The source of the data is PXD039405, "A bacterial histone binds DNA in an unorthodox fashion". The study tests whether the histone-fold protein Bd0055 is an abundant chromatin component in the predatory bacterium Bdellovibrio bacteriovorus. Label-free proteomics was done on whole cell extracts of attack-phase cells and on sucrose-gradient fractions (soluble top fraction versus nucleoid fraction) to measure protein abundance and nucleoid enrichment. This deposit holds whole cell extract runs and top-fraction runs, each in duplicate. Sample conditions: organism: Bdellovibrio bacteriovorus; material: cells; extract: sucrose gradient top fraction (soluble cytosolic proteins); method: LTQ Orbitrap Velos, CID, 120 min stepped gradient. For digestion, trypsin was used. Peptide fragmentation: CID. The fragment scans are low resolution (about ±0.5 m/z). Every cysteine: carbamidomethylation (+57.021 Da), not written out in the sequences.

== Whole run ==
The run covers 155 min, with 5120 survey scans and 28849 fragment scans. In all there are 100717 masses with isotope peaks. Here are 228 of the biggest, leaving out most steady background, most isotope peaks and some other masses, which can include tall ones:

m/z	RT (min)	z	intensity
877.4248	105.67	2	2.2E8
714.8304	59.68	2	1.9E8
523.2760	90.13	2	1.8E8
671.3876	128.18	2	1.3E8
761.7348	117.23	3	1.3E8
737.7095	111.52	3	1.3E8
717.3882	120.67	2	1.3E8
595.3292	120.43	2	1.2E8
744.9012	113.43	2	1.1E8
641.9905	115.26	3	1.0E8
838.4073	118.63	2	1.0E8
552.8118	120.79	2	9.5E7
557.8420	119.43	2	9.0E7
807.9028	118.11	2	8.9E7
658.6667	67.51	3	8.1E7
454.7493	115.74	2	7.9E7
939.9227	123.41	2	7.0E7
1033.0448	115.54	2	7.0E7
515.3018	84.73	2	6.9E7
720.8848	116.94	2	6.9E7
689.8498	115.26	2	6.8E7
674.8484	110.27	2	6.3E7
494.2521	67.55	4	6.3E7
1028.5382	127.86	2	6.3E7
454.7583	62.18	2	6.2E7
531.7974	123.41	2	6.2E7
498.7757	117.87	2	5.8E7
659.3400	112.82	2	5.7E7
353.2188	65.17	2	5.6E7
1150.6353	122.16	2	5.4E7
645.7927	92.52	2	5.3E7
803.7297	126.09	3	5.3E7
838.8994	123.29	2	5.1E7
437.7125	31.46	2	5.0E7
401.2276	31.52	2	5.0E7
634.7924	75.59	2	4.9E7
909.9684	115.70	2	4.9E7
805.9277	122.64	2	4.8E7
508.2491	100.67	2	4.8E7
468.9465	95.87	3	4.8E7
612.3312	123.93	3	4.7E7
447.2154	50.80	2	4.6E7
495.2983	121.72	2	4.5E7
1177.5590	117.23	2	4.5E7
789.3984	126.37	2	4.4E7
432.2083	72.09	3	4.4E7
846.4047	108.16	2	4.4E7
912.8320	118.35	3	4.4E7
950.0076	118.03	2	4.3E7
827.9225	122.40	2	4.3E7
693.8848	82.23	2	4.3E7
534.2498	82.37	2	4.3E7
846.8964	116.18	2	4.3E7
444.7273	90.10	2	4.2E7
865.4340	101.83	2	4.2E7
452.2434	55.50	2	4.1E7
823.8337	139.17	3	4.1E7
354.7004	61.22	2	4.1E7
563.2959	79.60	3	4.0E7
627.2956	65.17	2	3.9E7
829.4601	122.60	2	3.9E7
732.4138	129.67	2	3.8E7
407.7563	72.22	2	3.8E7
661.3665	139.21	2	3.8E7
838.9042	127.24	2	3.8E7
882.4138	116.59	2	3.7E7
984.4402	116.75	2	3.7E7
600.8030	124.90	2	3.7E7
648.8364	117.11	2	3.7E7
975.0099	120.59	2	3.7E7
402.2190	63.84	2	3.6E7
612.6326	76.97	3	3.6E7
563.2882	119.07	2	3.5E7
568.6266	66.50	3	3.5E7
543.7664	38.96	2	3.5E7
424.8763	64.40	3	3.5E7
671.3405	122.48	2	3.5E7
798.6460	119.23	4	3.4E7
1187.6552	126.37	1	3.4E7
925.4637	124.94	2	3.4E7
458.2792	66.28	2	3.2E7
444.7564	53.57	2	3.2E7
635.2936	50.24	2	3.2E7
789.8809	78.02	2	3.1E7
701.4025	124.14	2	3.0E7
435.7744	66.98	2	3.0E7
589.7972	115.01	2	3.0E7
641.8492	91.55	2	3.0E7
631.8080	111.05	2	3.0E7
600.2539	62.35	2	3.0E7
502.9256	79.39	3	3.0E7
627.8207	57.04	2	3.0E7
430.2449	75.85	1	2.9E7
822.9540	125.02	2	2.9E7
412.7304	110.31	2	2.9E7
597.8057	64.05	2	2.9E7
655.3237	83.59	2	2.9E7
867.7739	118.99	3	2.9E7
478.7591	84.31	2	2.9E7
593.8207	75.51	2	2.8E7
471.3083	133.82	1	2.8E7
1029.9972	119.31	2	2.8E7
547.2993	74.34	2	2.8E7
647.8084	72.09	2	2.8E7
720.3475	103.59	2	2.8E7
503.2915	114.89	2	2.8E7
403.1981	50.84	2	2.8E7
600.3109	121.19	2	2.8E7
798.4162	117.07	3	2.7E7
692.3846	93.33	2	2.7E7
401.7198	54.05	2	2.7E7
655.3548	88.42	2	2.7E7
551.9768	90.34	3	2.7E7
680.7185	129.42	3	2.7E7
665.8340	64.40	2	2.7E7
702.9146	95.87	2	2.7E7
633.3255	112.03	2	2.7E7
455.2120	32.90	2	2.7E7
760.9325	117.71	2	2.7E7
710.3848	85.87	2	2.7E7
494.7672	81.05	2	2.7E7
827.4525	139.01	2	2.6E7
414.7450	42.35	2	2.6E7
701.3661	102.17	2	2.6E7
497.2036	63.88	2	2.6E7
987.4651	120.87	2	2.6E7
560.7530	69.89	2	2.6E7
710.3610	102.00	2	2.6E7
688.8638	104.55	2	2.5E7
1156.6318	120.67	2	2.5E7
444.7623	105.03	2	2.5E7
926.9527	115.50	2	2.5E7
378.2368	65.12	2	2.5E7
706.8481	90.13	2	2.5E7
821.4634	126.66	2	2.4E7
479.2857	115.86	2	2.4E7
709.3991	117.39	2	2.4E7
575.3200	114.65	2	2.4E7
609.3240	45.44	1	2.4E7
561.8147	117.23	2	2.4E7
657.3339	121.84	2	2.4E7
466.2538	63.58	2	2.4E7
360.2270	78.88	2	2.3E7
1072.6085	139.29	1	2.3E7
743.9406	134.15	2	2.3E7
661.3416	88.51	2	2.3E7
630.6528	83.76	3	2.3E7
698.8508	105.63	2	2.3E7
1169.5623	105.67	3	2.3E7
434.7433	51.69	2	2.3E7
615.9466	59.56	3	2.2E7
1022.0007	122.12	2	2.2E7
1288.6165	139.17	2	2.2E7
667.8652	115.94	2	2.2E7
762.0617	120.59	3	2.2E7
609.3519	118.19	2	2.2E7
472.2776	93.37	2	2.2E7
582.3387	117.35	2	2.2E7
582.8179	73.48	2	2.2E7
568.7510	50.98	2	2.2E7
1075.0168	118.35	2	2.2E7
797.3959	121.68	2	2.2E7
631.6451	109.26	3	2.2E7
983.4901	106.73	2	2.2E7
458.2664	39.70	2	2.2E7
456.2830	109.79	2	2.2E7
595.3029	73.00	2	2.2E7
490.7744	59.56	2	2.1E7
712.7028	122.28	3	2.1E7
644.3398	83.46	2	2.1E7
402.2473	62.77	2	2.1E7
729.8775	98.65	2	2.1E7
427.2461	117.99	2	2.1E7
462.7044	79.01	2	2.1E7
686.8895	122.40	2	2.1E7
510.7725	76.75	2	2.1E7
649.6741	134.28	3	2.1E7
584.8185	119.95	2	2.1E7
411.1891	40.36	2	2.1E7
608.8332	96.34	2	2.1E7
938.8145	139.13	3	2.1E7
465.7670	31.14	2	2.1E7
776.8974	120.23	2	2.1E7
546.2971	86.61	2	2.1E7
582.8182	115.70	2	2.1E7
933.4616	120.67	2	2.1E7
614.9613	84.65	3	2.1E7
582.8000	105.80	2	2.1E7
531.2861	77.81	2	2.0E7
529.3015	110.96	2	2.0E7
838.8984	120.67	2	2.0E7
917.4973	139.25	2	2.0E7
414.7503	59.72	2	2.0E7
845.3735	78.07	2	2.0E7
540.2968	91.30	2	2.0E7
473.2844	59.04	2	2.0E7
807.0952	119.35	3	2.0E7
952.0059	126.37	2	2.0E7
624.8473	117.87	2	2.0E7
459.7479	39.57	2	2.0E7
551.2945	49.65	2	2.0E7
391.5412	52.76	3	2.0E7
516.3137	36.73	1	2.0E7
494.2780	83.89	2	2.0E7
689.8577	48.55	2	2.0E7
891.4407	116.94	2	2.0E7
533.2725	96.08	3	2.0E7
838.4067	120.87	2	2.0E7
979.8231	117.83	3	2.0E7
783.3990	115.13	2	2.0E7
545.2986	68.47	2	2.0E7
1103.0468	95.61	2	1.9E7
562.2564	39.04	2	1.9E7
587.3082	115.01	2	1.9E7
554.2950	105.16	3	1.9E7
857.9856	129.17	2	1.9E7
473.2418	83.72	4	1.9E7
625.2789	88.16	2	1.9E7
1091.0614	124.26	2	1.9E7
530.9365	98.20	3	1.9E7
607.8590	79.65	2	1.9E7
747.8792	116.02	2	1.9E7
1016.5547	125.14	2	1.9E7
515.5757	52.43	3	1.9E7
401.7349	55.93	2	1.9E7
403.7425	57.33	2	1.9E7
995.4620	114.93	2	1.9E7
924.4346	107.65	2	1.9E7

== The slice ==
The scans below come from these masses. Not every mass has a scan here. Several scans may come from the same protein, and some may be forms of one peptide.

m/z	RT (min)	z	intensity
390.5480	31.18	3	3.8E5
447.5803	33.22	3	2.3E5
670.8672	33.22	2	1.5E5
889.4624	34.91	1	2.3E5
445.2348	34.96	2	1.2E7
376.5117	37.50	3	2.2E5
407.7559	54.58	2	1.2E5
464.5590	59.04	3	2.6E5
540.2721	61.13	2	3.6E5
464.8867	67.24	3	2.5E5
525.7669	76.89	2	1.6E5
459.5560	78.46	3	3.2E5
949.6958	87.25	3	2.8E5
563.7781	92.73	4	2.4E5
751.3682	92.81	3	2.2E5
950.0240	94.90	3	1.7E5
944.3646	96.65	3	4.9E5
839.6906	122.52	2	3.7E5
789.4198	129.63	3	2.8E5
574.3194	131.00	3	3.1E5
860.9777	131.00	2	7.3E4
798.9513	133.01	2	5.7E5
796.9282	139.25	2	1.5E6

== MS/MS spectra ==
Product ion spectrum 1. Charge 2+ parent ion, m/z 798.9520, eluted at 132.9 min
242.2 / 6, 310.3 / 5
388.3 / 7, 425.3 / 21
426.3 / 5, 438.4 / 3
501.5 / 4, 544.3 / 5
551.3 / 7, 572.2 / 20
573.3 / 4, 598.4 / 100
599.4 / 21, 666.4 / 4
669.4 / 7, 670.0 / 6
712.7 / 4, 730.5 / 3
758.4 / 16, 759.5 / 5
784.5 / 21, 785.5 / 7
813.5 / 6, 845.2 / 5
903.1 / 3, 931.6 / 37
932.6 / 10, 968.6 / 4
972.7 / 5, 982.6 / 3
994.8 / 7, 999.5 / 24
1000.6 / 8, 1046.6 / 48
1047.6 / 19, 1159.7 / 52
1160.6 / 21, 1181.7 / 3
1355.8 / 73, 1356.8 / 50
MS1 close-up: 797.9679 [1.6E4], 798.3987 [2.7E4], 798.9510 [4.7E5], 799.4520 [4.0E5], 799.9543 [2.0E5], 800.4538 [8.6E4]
Assignments: 598.4 (y6), 1355.8 (y12), 1159.7 (y10), 1356.8 (y12 M+1), 1046.6 (y9), 931.6 (y8), 999.5 (b8), 599.4 (y6 M+1), 1160.6 (y10 M+1), 784.5 (y7), 1047.6 (y9 M+1), 932.6 (y8 M+1), 1000.6 (b8 M+1), 551.3 (b5), 388.3 (y4), 669.4 (y12-H2O^2+), 242.2 (b2), 813.5 (b7), 666.4 (b6), 501.5 (y5), 438.4 (b4), 1181.7 (a10), 982.6 (b8-NH3)
Best candidate: LQPVLDFWPLGGVR (99%)

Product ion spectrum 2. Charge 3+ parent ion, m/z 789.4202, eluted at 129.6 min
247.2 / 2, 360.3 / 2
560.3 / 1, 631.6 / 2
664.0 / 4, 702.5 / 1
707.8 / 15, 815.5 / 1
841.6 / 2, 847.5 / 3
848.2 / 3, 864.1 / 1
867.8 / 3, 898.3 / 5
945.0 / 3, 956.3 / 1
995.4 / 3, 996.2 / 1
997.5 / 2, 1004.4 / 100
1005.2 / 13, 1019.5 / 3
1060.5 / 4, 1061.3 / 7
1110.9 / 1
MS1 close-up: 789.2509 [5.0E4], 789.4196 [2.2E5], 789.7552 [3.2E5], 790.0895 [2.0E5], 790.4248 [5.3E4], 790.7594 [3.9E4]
Assignments: 1004.4 (y17^2+), 707.8 (y18^3+), 898.3 (y15^2+), 847.5 (y14^2+), 247.2 (b2), 560.3 (y5)
Best candidate: VFIPDTPYKPFSEVWAQLTK (90%)

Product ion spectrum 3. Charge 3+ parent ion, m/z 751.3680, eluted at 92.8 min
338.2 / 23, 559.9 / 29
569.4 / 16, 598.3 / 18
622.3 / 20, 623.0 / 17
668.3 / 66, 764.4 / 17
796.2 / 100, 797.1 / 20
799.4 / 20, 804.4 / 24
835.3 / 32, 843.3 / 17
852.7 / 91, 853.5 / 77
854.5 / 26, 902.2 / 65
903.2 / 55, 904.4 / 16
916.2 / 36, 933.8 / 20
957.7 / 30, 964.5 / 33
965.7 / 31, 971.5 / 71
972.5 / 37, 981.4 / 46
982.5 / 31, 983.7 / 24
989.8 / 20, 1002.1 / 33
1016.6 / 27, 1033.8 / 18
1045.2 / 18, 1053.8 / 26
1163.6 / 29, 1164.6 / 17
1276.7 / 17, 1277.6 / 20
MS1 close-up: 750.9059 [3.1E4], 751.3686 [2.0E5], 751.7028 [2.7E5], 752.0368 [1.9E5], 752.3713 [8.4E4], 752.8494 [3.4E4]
Assignments: 796.2 (y13^2+ or y6), 852.7 (y14^2+), 971.5 (b9), 668.3 (y17^3+), 902.2 (y15^2+), 981.4 (y8), 972.5 (b9 M+1), 916.2 (b16^2+), 982.5 (y8 M+1), 559.9 (y9^2+), 1053.8 (b18^2+), 799.4 (b7), 989.8 (b17^2+), 1045.2 (y18^2+), 569.4 (y4)
Best candidate: YSAQVLHGDYHQGNLFFQK (99%)

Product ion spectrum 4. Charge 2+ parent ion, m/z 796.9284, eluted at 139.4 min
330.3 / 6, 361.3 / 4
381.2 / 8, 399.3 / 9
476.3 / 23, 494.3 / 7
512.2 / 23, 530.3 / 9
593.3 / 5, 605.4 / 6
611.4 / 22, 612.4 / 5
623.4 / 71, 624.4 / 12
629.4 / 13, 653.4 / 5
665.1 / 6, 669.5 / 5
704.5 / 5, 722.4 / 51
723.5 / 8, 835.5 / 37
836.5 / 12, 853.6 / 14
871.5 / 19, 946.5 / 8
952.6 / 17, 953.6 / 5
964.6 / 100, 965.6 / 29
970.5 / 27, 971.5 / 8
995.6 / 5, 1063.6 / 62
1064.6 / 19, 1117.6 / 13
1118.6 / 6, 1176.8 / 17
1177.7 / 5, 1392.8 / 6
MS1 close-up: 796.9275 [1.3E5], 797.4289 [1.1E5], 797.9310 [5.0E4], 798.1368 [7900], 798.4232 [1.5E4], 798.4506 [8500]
Assignments: 964.6 (y8), 623.4 (y5), 1063.6 (y9), 722.4 (y6), 835.5 (y7), 965.6 (y8 M+1), 970.5 (b9), 512.2 (b5-H2O), 476.3 (y4), 611.4 (b6-H2O), 871.5 (b8), 1064.6 (y9 M+1), 952.6 (b9-H2O), 1176.8 (y10), 853.6 (b8-H2O), 629.4 (b6), 1117.6 (b10), 624.4 (y5 M+1), 836.5 (y7 M+1), 530.3 (b5), 399.3 (b4-H2O), 723.5 (y6 M+1), 971.5 (b9 M+1), 946.5 (y8-H2O), 1118.6 (b10 M+1), 1392.8 (y12), 605.4 (y5-H2O), 653.4 (y11^2+), 953.6 (b9-H2O M+1), 612.4 (b6-H2O M+1), 704.5 (y6-H2O), 1177.7 (y10 M+1), 361.3 (y3)
Best candidate: EASELVELVFDTLK (99%)

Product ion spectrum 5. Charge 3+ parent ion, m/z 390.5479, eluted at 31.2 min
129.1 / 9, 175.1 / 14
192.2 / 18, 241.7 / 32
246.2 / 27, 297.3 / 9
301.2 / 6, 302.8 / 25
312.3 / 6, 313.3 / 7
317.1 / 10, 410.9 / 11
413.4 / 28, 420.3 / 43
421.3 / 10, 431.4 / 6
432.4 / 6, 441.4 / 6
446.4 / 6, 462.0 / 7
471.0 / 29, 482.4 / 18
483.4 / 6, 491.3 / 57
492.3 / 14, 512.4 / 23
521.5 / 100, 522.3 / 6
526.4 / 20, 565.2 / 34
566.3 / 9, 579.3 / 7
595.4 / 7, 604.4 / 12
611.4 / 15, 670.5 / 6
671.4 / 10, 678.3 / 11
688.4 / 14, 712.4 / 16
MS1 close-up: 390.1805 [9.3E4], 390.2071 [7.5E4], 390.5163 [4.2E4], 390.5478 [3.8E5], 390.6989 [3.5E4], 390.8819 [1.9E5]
Assignments: 521.5 (y9^2+), 241.7 (y4^2+), 471.0 (y8^2+), 413.4 (y7^2+), 246.2 (y2), 512.4 (y9-H2O^2+), 482.4 (y4), 192.2 (y3^2+), 712.4 (y6), 611.4 (y5), 175.1 (y1), 688.4 (b6), 297.3 (y5-H2O^2+), 483.4 (y4 M+1), 670.5 (b6-H2O)
Best candidate: KTDLTEVHAR (99%)

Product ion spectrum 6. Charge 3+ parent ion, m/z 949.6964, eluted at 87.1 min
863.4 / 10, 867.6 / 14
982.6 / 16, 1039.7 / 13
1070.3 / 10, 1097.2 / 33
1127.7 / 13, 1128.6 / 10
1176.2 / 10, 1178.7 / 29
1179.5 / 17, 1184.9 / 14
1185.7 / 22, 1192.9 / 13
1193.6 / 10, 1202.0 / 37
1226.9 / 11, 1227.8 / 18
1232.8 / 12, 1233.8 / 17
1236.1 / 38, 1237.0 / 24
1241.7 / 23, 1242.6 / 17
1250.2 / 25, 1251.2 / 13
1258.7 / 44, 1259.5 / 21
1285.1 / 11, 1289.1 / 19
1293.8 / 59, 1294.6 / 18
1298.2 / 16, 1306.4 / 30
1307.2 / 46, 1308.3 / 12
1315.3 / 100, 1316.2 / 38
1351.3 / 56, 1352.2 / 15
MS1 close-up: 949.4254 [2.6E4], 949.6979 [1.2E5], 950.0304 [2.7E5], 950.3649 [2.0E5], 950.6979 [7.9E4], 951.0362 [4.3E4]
Assignments: 1315.3 (y22^2+), 1293.8 (b22^2+), 1258.7 (y21^2+), 1236.1 (b21^2+), 1097.2 (b19^2+), 1178.7 (b20^2+), 1039.7 (b18^2+)
Best candidate: AM(+15.99)LNGEEYAHLKDEDDDDDYDDNE (90%)

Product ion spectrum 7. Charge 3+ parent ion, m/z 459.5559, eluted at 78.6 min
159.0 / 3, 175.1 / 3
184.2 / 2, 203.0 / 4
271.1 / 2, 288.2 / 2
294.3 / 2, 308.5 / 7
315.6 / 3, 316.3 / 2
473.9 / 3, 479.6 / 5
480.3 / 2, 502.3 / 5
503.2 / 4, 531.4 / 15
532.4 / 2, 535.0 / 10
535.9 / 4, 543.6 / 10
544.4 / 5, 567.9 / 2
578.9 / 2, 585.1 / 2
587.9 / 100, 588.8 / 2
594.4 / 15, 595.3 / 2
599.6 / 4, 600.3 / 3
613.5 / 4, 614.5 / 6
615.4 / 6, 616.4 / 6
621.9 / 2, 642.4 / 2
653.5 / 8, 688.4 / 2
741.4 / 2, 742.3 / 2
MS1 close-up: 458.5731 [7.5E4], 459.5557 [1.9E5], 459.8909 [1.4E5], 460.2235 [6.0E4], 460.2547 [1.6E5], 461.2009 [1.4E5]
Assignments: 587.9 (y10^2+), 531.4 (y9^2+), 653.5 (y11^2+), 203.0 (b2), 473.9 (y8^2+), 175.1 (a2)
Best candidate: AMLN(+0.98)GEEYAHLK (70%)

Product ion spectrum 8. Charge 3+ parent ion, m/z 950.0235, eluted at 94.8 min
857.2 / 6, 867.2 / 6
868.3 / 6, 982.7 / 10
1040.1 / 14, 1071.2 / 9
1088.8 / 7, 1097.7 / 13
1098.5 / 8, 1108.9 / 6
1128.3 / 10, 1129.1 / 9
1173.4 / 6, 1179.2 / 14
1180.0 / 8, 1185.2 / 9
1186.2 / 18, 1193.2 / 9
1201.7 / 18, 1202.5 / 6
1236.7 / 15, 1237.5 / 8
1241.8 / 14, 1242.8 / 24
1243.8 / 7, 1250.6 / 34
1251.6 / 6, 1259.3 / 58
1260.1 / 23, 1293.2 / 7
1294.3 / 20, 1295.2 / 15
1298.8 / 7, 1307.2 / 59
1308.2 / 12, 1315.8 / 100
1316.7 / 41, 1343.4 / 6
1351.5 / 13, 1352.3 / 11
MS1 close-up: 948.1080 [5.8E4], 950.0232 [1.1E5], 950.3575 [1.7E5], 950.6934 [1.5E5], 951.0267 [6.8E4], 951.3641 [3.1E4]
Assignments: 1315.8 (y22^2+), 1259.3 (y21^2+), 1294.3 (b22^2+), 1201.7 (y20^2+), 1236.7 (b21^2+), 1179.2 (b20^2+), 1040.1 (b18^2+), 1097.7 (b19^2+), 1351.5 (b23^2+), 982.7 (b17^2+)
Best candidate: AM(+15.99)LN(+0.98)GEEYAHLKDEDDDDDYDDNE (45%)

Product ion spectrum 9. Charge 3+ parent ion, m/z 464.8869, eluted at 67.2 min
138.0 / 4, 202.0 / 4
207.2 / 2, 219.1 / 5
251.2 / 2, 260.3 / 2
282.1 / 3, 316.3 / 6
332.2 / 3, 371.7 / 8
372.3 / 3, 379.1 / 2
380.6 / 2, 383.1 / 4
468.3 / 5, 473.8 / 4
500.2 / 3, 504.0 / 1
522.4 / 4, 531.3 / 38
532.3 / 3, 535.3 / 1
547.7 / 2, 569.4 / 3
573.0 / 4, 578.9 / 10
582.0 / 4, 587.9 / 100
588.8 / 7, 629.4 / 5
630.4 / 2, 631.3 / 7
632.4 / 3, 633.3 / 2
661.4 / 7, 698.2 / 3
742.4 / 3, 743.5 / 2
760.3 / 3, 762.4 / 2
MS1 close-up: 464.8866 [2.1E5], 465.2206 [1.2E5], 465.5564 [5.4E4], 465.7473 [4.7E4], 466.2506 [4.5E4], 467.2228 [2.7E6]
Assignments: 587.9 (y10^2+), 531.3 (y9^2+), 578.9 (y10-H2O^2+), 631.3 (y5), 661.4 (y11^2+), 219.1 (b2), 468.3 (y4), 473.8 (y8^2+), 742.4 (y6-H2O), 632.4 (y5 M+1), 332.2 (b3), 762.4 (b7), 260.3 (y2), 743.5 (y6-H2O M+1)
Best candidate: AM(+15.99)LN(+0.98)GEEYAHLK (98%)

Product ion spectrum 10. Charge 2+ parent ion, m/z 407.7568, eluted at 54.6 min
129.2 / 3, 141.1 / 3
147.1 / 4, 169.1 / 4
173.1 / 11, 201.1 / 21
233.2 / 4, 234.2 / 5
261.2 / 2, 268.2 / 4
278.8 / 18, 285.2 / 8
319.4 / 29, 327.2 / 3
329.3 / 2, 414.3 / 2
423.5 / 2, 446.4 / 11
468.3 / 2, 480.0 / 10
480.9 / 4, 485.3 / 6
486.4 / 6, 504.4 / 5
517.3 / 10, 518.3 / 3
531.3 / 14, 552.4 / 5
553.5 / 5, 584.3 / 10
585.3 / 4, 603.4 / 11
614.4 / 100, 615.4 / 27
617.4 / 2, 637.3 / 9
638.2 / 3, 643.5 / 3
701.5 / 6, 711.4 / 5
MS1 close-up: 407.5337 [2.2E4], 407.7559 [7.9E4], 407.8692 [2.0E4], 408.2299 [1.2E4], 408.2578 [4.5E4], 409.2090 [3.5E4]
Assignments: 614.4 (y6), 615.4 (y6 M+1), 201.1 (b2), 173.1 (a2), 446.4 (y4), 517.3 (y5), 701.5 (y7), 234.2 (y2), 147.1 (y1), 518.3 (y5 M+1), 129.2 (y1-H2O), 468.3 (b5), 329.3 (y3-H2O)
Best candidate: ISPAVLSK (99%)

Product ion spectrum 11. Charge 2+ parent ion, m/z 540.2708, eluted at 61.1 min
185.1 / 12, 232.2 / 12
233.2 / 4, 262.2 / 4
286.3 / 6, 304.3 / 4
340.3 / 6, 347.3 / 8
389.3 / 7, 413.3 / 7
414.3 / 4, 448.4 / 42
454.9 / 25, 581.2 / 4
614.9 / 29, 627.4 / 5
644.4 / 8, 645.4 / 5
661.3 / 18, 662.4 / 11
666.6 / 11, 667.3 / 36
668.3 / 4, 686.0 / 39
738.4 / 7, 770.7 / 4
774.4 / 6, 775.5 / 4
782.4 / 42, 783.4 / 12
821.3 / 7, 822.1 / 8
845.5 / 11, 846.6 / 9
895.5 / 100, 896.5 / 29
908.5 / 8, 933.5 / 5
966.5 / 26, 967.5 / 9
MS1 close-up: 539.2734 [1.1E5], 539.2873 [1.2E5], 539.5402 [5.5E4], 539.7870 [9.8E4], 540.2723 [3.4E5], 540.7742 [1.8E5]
Assignments: 895.5 (y7), 448.4 (y7^2+), 782.4 (y6), 667.3 (y5), 896.5 (y7 M+1), 966.5 (y8), 185.1 (b2), 783.4 (y6 M+1), 967.5 (y8 M+1), 413.3 (b4), 933.5 (b8), 627.4 (a6), 668.3 (y5 M+1), 262.2 (y2)
Best candidate: IALDNQYDK (99%)

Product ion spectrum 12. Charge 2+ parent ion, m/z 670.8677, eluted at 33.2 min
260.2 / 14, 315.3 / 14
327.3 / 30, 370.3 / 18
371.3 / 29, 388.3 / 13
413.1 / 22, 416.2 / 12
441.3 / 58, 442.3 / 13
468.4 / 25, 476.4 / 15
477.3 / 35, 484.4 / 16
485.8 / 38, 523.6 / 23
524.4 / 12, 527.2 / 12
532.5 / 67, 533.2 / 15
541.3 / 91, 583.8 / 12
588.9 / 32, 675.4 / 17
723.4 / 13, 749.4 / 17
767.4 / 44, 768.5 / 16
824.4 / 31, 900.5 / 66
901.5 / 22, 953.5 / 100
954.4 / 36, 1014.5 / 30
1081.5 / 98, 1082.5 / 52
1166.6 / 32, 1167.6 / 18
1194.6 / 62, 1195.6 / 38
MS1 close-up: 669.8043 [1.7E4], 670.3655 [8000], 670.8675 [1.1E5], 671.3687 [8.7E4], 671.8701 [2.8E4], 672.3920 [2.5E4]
Assignments: 953.5 (b9), 1081.5 (b10), 541.3 (b10^2+), 900.5 (y8), 1194.6 (b11), 441.3 (b4), 1082.5 (b10 M+1), 767.4 (b7), 1195.6 (b11 M+1), 954.4 (b9 M+1), 477.3 (b9^2+), 824.4 (b8), 1014.5 (y9), 327.3 (b3), 371.3 (y3-NH3), 901.5 (y8 M+1), 370.3 (y3-H2O), 675.4 (y6), 749.4 (b7-H2O), 768.5 (b7 M+1), 260.2 (y2), 388.3 (y3), 442.3 (b4 M+1)
Best candidate: IGRNPQTGEQIK (99%)

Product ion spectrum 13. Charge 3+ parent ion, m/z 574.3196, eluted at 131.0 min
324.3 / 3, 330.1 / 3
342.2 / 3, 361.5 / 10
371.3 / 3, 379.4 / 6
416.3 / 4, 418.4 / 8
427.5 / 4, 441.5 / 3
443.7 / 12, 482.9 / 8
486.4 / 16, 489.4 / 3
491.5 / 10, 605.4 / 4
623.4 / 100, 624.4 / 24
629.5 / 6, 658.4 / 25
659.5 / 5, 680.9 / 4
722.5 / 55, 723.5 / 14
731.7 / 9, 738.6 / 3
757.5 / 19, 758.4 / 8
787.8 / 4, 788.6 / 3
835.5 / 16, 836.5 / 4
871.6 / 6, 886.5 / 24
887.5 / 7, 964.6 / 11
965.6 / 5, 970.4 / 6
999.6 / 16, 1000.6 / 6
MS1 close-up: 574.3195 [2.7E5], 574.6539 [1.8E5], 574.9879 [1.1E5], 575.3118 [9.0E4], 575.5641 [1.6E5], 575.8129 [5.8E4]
Compared with scan 4, the neutral mass is about 128.09 Da heavier. Recurring here: scan 4's y5, y6, y7 and y8. Shifted by that mass: that scan's b5 to 658.4 (b6 here), b6 to 757.5 (b7 here), b8 to 999.6 (b9 here).
Assignments: 623.4 (y5), 722.5 (y6), 658.4 (b6), 886.5 (b8), 624.4 (y5 M+1), 757.5 (b7), 999.6 (b9), 835.5 (y7), 723.5 (y6 M+1), 443.7 (b8^2+), 964.6 (y8), 491.5 (b9-H2O^2+), 731.7 (b13^2+), 758.4 (b7 M+1), 418.4 (y7^2+), 482.9 (y8^2+), 887.5 (b8 M+1), 1000.6 (b9 M+1), 379.4 (b7^2+), 965.6 (y8 M+1), 659.5 (b6 M+1), 680.9 (b12^2+), 605.4 (y5-H2O), 836.5 (y7 M+1), 416.3 (b4)
Best candidate: KEASELVELVFDTLK (99%)

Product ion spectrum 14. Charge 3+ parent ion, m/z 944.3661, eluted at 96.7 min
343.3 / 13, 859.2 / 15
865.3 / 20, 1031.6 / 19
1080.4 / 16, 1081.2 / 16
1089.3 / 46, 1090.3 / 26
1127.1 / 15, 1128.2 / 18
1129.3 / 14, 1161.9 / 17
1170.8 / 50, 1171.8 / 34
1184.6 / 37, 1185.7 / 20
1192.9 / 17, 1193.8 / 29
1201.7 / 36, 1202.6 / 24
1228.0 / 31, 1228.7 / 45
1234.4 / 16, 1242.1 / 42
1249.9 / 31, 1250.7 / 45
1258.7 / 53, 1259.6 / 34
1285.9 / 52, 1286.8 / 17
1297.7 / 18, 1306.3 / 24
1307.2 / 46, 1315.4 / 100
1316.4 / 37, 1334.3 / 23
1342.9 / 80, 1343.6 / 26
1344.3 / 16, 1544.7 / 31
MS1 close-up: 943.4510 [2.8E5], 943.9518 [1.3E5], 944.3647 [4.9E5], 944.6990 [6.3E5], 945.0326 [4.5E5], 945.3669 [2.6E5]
Against scan 6, the neutral mass is about 15.99 Da lighter. Recurring here: that scan's y21^2+ and y22^2+. Shifted by that mass, divided by the ion's charge: that scan's b18^2+ to 1031.6, b19^2+ to 1089.3, b20^2+ to 1170.8, b21^2+ to 1228.0, b22^2+ to 1285.9.
Assignments: 1315.4 (y22^2+), 1342.9 (b23^2+), 1258.7 (y21^2+), 1285.9 (b22^2+), 1170.8 (b20^2+), 1089.3 (b19^2+), 1201.7 (y20^2+), 1228.0 (b21^2+), 1306.3 (y22-H2O^2+), 1031.6 (b18^2+), 1161.9 (b20-NH3^2+ or b20-H2O^2+), 1192.9 (y20-NH3^2+ or y20-H2O^2+), 1080.4 (b19-NH3^2+ or b19-H2O^2+), 859.2 (b15^2+)
Best candidate: AMLNGEEYAHLKDEDDDDDYDDNE (90%)

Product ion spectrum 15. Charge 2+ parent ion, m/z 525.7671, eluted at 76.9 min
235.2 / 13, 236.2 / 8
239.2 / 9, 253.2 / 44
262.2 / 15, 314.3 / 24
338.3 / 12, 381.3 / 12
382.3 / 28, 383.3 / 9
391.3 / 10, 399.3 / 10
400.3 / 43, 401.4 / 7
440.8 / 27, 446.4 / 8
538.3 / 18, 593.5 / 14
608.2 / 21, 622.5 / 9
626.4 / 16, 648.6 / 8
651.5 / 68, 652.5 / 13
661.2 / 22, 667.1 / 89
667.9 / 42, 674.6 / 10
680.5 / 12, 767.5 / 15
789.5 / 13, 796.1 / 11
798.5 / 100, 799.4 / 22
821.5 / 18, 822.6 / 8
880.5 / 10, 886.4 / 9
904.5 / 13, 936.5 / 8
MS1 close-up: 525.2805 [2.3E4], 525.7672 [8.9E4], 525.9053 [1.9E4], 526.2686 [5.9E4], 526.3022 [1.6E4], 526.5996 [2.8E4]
Assignments: 798.5 (y6), 651.5 (y5), 253.2 (b2), 400.3 (b3), 382.3 (b3-H2O), 799.4 (y6 M+1), 538.3 (y4), 626.4 (b5), 262.2 (y2), 235.2 (b2-H2O), 652.5 (y5 M+1), 789.5 (b6), 904.5 (b7), 886.4 (b7-H2O), 383.3 (b3-H2O M+1), 401.4 (b3 M+1)
Best candidate: DHFLIYDK (99%)

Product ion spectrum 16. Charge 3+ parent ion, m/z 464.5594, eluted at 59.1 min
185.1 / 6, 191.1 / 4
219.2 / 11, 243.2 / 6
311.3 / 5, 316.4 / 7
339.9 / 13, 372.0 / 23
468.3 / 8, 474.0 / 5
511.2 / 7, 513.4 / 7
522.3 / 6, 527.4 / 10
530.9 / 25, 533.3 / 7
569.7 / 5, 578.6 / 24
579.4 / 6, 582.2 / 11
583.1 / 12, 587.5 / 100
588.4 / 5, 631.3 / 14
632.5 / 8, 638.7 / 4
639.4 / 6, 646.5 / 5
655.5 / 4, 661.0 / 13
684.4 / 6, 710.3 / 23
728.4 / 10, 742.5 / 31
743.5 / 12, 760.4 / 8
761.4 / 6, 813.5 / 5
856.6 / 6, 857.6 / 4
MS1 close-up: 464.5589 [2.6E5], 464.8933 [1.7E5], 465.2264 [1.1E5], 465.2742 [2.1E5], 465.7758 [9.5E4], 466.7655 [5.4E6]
Compared with scan 9, the neutral mass is about 0.98 Da lighter. Shared peaks include scan 9's b2, y4, y5, y8^2+, y9^2+, y10^2+ and y11^2+.
Assignments: 587.5 (y10^2+), 530.9 (y9^2+), 631.3 (y5), 661.0 (y11^2+), 219.2 (b2), 760.4 (y6), 468.3 (y4), 632.5 (y5 M+1), 243.2 (y2-NH3), 474.0 (y8^2+), 191.1 (a2)
Best candidate: AM(+15.99)LNGEEYAHLK (99%)

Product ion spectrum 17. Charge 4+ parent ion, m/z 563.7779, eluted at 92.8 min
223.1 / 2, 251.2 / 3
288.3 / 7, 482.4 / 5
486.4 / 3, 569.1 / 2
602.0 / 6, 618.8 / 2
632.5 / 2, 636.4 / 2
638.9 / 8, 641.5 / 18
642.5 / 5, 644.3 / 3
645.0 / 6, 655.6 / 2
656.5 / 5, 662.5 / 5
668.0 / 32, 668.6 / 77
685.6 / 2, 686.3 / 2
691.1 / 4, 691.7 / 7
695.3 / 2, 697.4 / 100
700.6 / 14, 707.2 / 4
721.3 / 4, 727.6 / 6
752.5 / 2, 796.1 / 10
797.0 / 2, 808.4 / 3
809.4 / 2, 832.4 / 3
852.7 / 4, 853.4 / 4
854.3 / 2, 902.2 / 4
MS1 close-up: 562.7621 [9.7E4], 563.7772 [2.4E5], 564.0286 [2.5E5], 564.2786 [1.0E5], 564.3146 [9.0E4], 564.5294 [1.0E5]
The same neutral mass as scan 3, in a different charge state and at about the same time. Recurring here: that scan's y14^2+, y15^2+ and y17^3+.
Assignments: 697.4 (y18^3+), 668.0 (y17^3+), 641.5 (y10^2+), 700.6 (b12^2+), 796.1 (y13^2+), 727.6 (y12^2+), 662.5 (b6), 853.4 (y7), 852.7 (y14^2+), 902.2 (y15^2+), 251.2 (b2), 223.1 (a2), 636.4 (b11^2+), 854.3 (y7 M+1)
Best candidate: YSAQVLHGDYHQGNLFFQK (99%)

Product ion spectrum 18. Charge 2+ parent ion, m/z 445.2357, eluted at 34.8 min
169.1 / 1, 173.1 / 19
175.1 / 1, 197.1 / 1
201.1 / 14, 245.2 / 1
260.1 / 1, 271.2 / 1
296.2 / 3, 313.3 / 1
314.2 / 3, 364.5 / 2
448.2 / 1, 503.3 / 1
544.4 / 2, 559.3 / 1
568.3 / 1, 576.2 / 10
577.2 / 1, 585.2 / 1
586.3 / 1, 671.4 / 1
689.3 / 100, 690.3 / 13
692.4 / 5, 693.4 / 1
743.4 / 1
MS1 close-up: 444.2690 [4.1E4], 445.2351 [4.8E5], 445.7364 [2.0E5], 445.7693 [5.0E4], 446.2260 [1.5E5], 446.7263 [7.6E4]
Assignments: 689.3 (y6), 173.1 (a2), 201.1 (b2), 690.3 (y6 M+1), 576.2 (y5), 296.2 (b3-H2O), 314.2 (b3), 577.2 (y5 M+1), 743.4 (b7)
Best candidate: TVLQDGEK (99%)

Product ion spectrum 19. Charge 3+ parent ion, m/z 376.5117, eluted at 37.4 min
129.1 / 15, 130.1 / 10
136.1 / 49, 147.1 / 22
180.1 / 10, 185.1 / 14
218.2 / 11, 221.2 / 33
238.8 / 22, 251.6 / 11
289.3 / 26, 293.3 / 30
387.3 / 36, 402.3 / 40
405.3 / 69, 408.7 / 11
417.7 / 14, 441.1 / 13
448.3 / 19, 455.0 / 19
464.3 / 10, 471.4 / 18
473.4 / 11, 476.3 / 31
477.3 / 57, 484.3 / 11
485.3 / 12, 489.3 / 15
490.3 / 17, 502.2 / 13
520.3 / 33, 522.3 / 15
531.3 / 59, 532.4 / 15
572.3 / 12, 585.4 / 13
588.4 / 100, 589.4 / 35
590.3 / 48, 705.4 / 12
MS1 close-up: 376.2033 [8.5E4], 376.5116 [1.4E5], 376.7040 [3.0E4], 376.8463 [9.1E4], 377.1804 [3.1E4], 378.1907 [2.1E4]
Assignments: -
Best candidate: no confident match

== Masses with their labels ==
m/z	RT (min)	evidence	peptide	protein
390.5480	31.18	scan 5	KTDLTEVHAR	thrB
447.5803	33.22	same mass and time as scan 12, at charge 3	IGRNPQTGEQIK	ihfA
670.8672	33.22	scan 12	IGRNPQTGEQIK	ihfA
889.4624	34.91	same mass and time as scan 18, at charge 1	TVLQDGEK	ihfA
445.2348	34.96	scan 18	TVLQDGEK	ihfA
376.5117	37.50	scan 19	unknown	-
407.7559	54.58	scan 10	ISPAVLSK	S-adenosylmethionine-dependent methyltransferase domain-containing protein (Q6MHD5)
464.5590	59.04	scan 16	AM(+15.99)LNGEEYAHLK	ihfA
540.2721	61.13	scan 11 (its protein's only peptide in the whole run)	IALDNQYDK	menC (rests on one peptide)
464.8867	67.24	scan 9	AM(+15.99)LN(+0.98)GEEYAHLK	ihfA
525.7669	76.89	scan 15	DHFLIYDK	S-adenosylmethionine-dependent methyltransferase domain-containing protein (Q6MHD5)
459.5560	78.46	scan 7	AMLN(+0.98)GEEYAHLK (uncertain)	ihfA, if the peptide is right
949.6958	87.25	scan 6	AM(+15.99)LNGEEYAHLKDEDDDDDYDDNE	ihfA
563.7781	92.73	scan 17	YSAQVLHGDYHQGNLFFQK	thrB
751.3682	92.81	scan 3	YSAQVLHGDYHQGNLFFQK	thrB
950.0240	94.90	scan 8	AM(+15.99)LN(+0.98)GEEYAHLKDEDDDDDYDDNE (only a guess)	ihfA, if the peptide is right
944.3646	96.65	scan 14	AMLNGEEYAHLKDEDDDDDYDDNE	ihfA
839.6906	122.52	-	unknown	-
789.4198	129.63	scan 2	VFIPDTPYKPFSEVWAQLTK	thrB
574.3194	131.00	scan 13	KEASELVELVFDTLK	ihfA
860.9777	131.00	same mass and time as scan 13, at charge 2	KEASELVELVFDTLK	ihfA
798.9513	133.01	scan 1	LQPVLDFWPLGGVR	thrB
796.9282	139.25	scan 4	EASELVELVFDTLK	ihfA

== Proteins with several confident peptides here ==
- Scans 1, 2, 3, 5 and 17: 4 peptides of Homoserine kinase (thrB, Q6MLG6). These scans cover residues 20-33, 119-128, 209-227 and 312-331 of its 333 residues.
- Scans 4, 6, 9, 12, 13, 14, 16 and 18: 6 peptides of Integration host factor subunit alpha (ihfA, Q6MMJ0). These scans cover residues 19-41, 59-70 and 87-110 of its 110 residues. Scans 7 and 8 may belong here too.
- Scans 10 and 15: 2 peptides of S-adenosylmethionine-dependent methyltransferase domain-containing protein (Bd3615, Q6MHD5). These scans cover residues 46-53 and 269-276 of its 305 residues.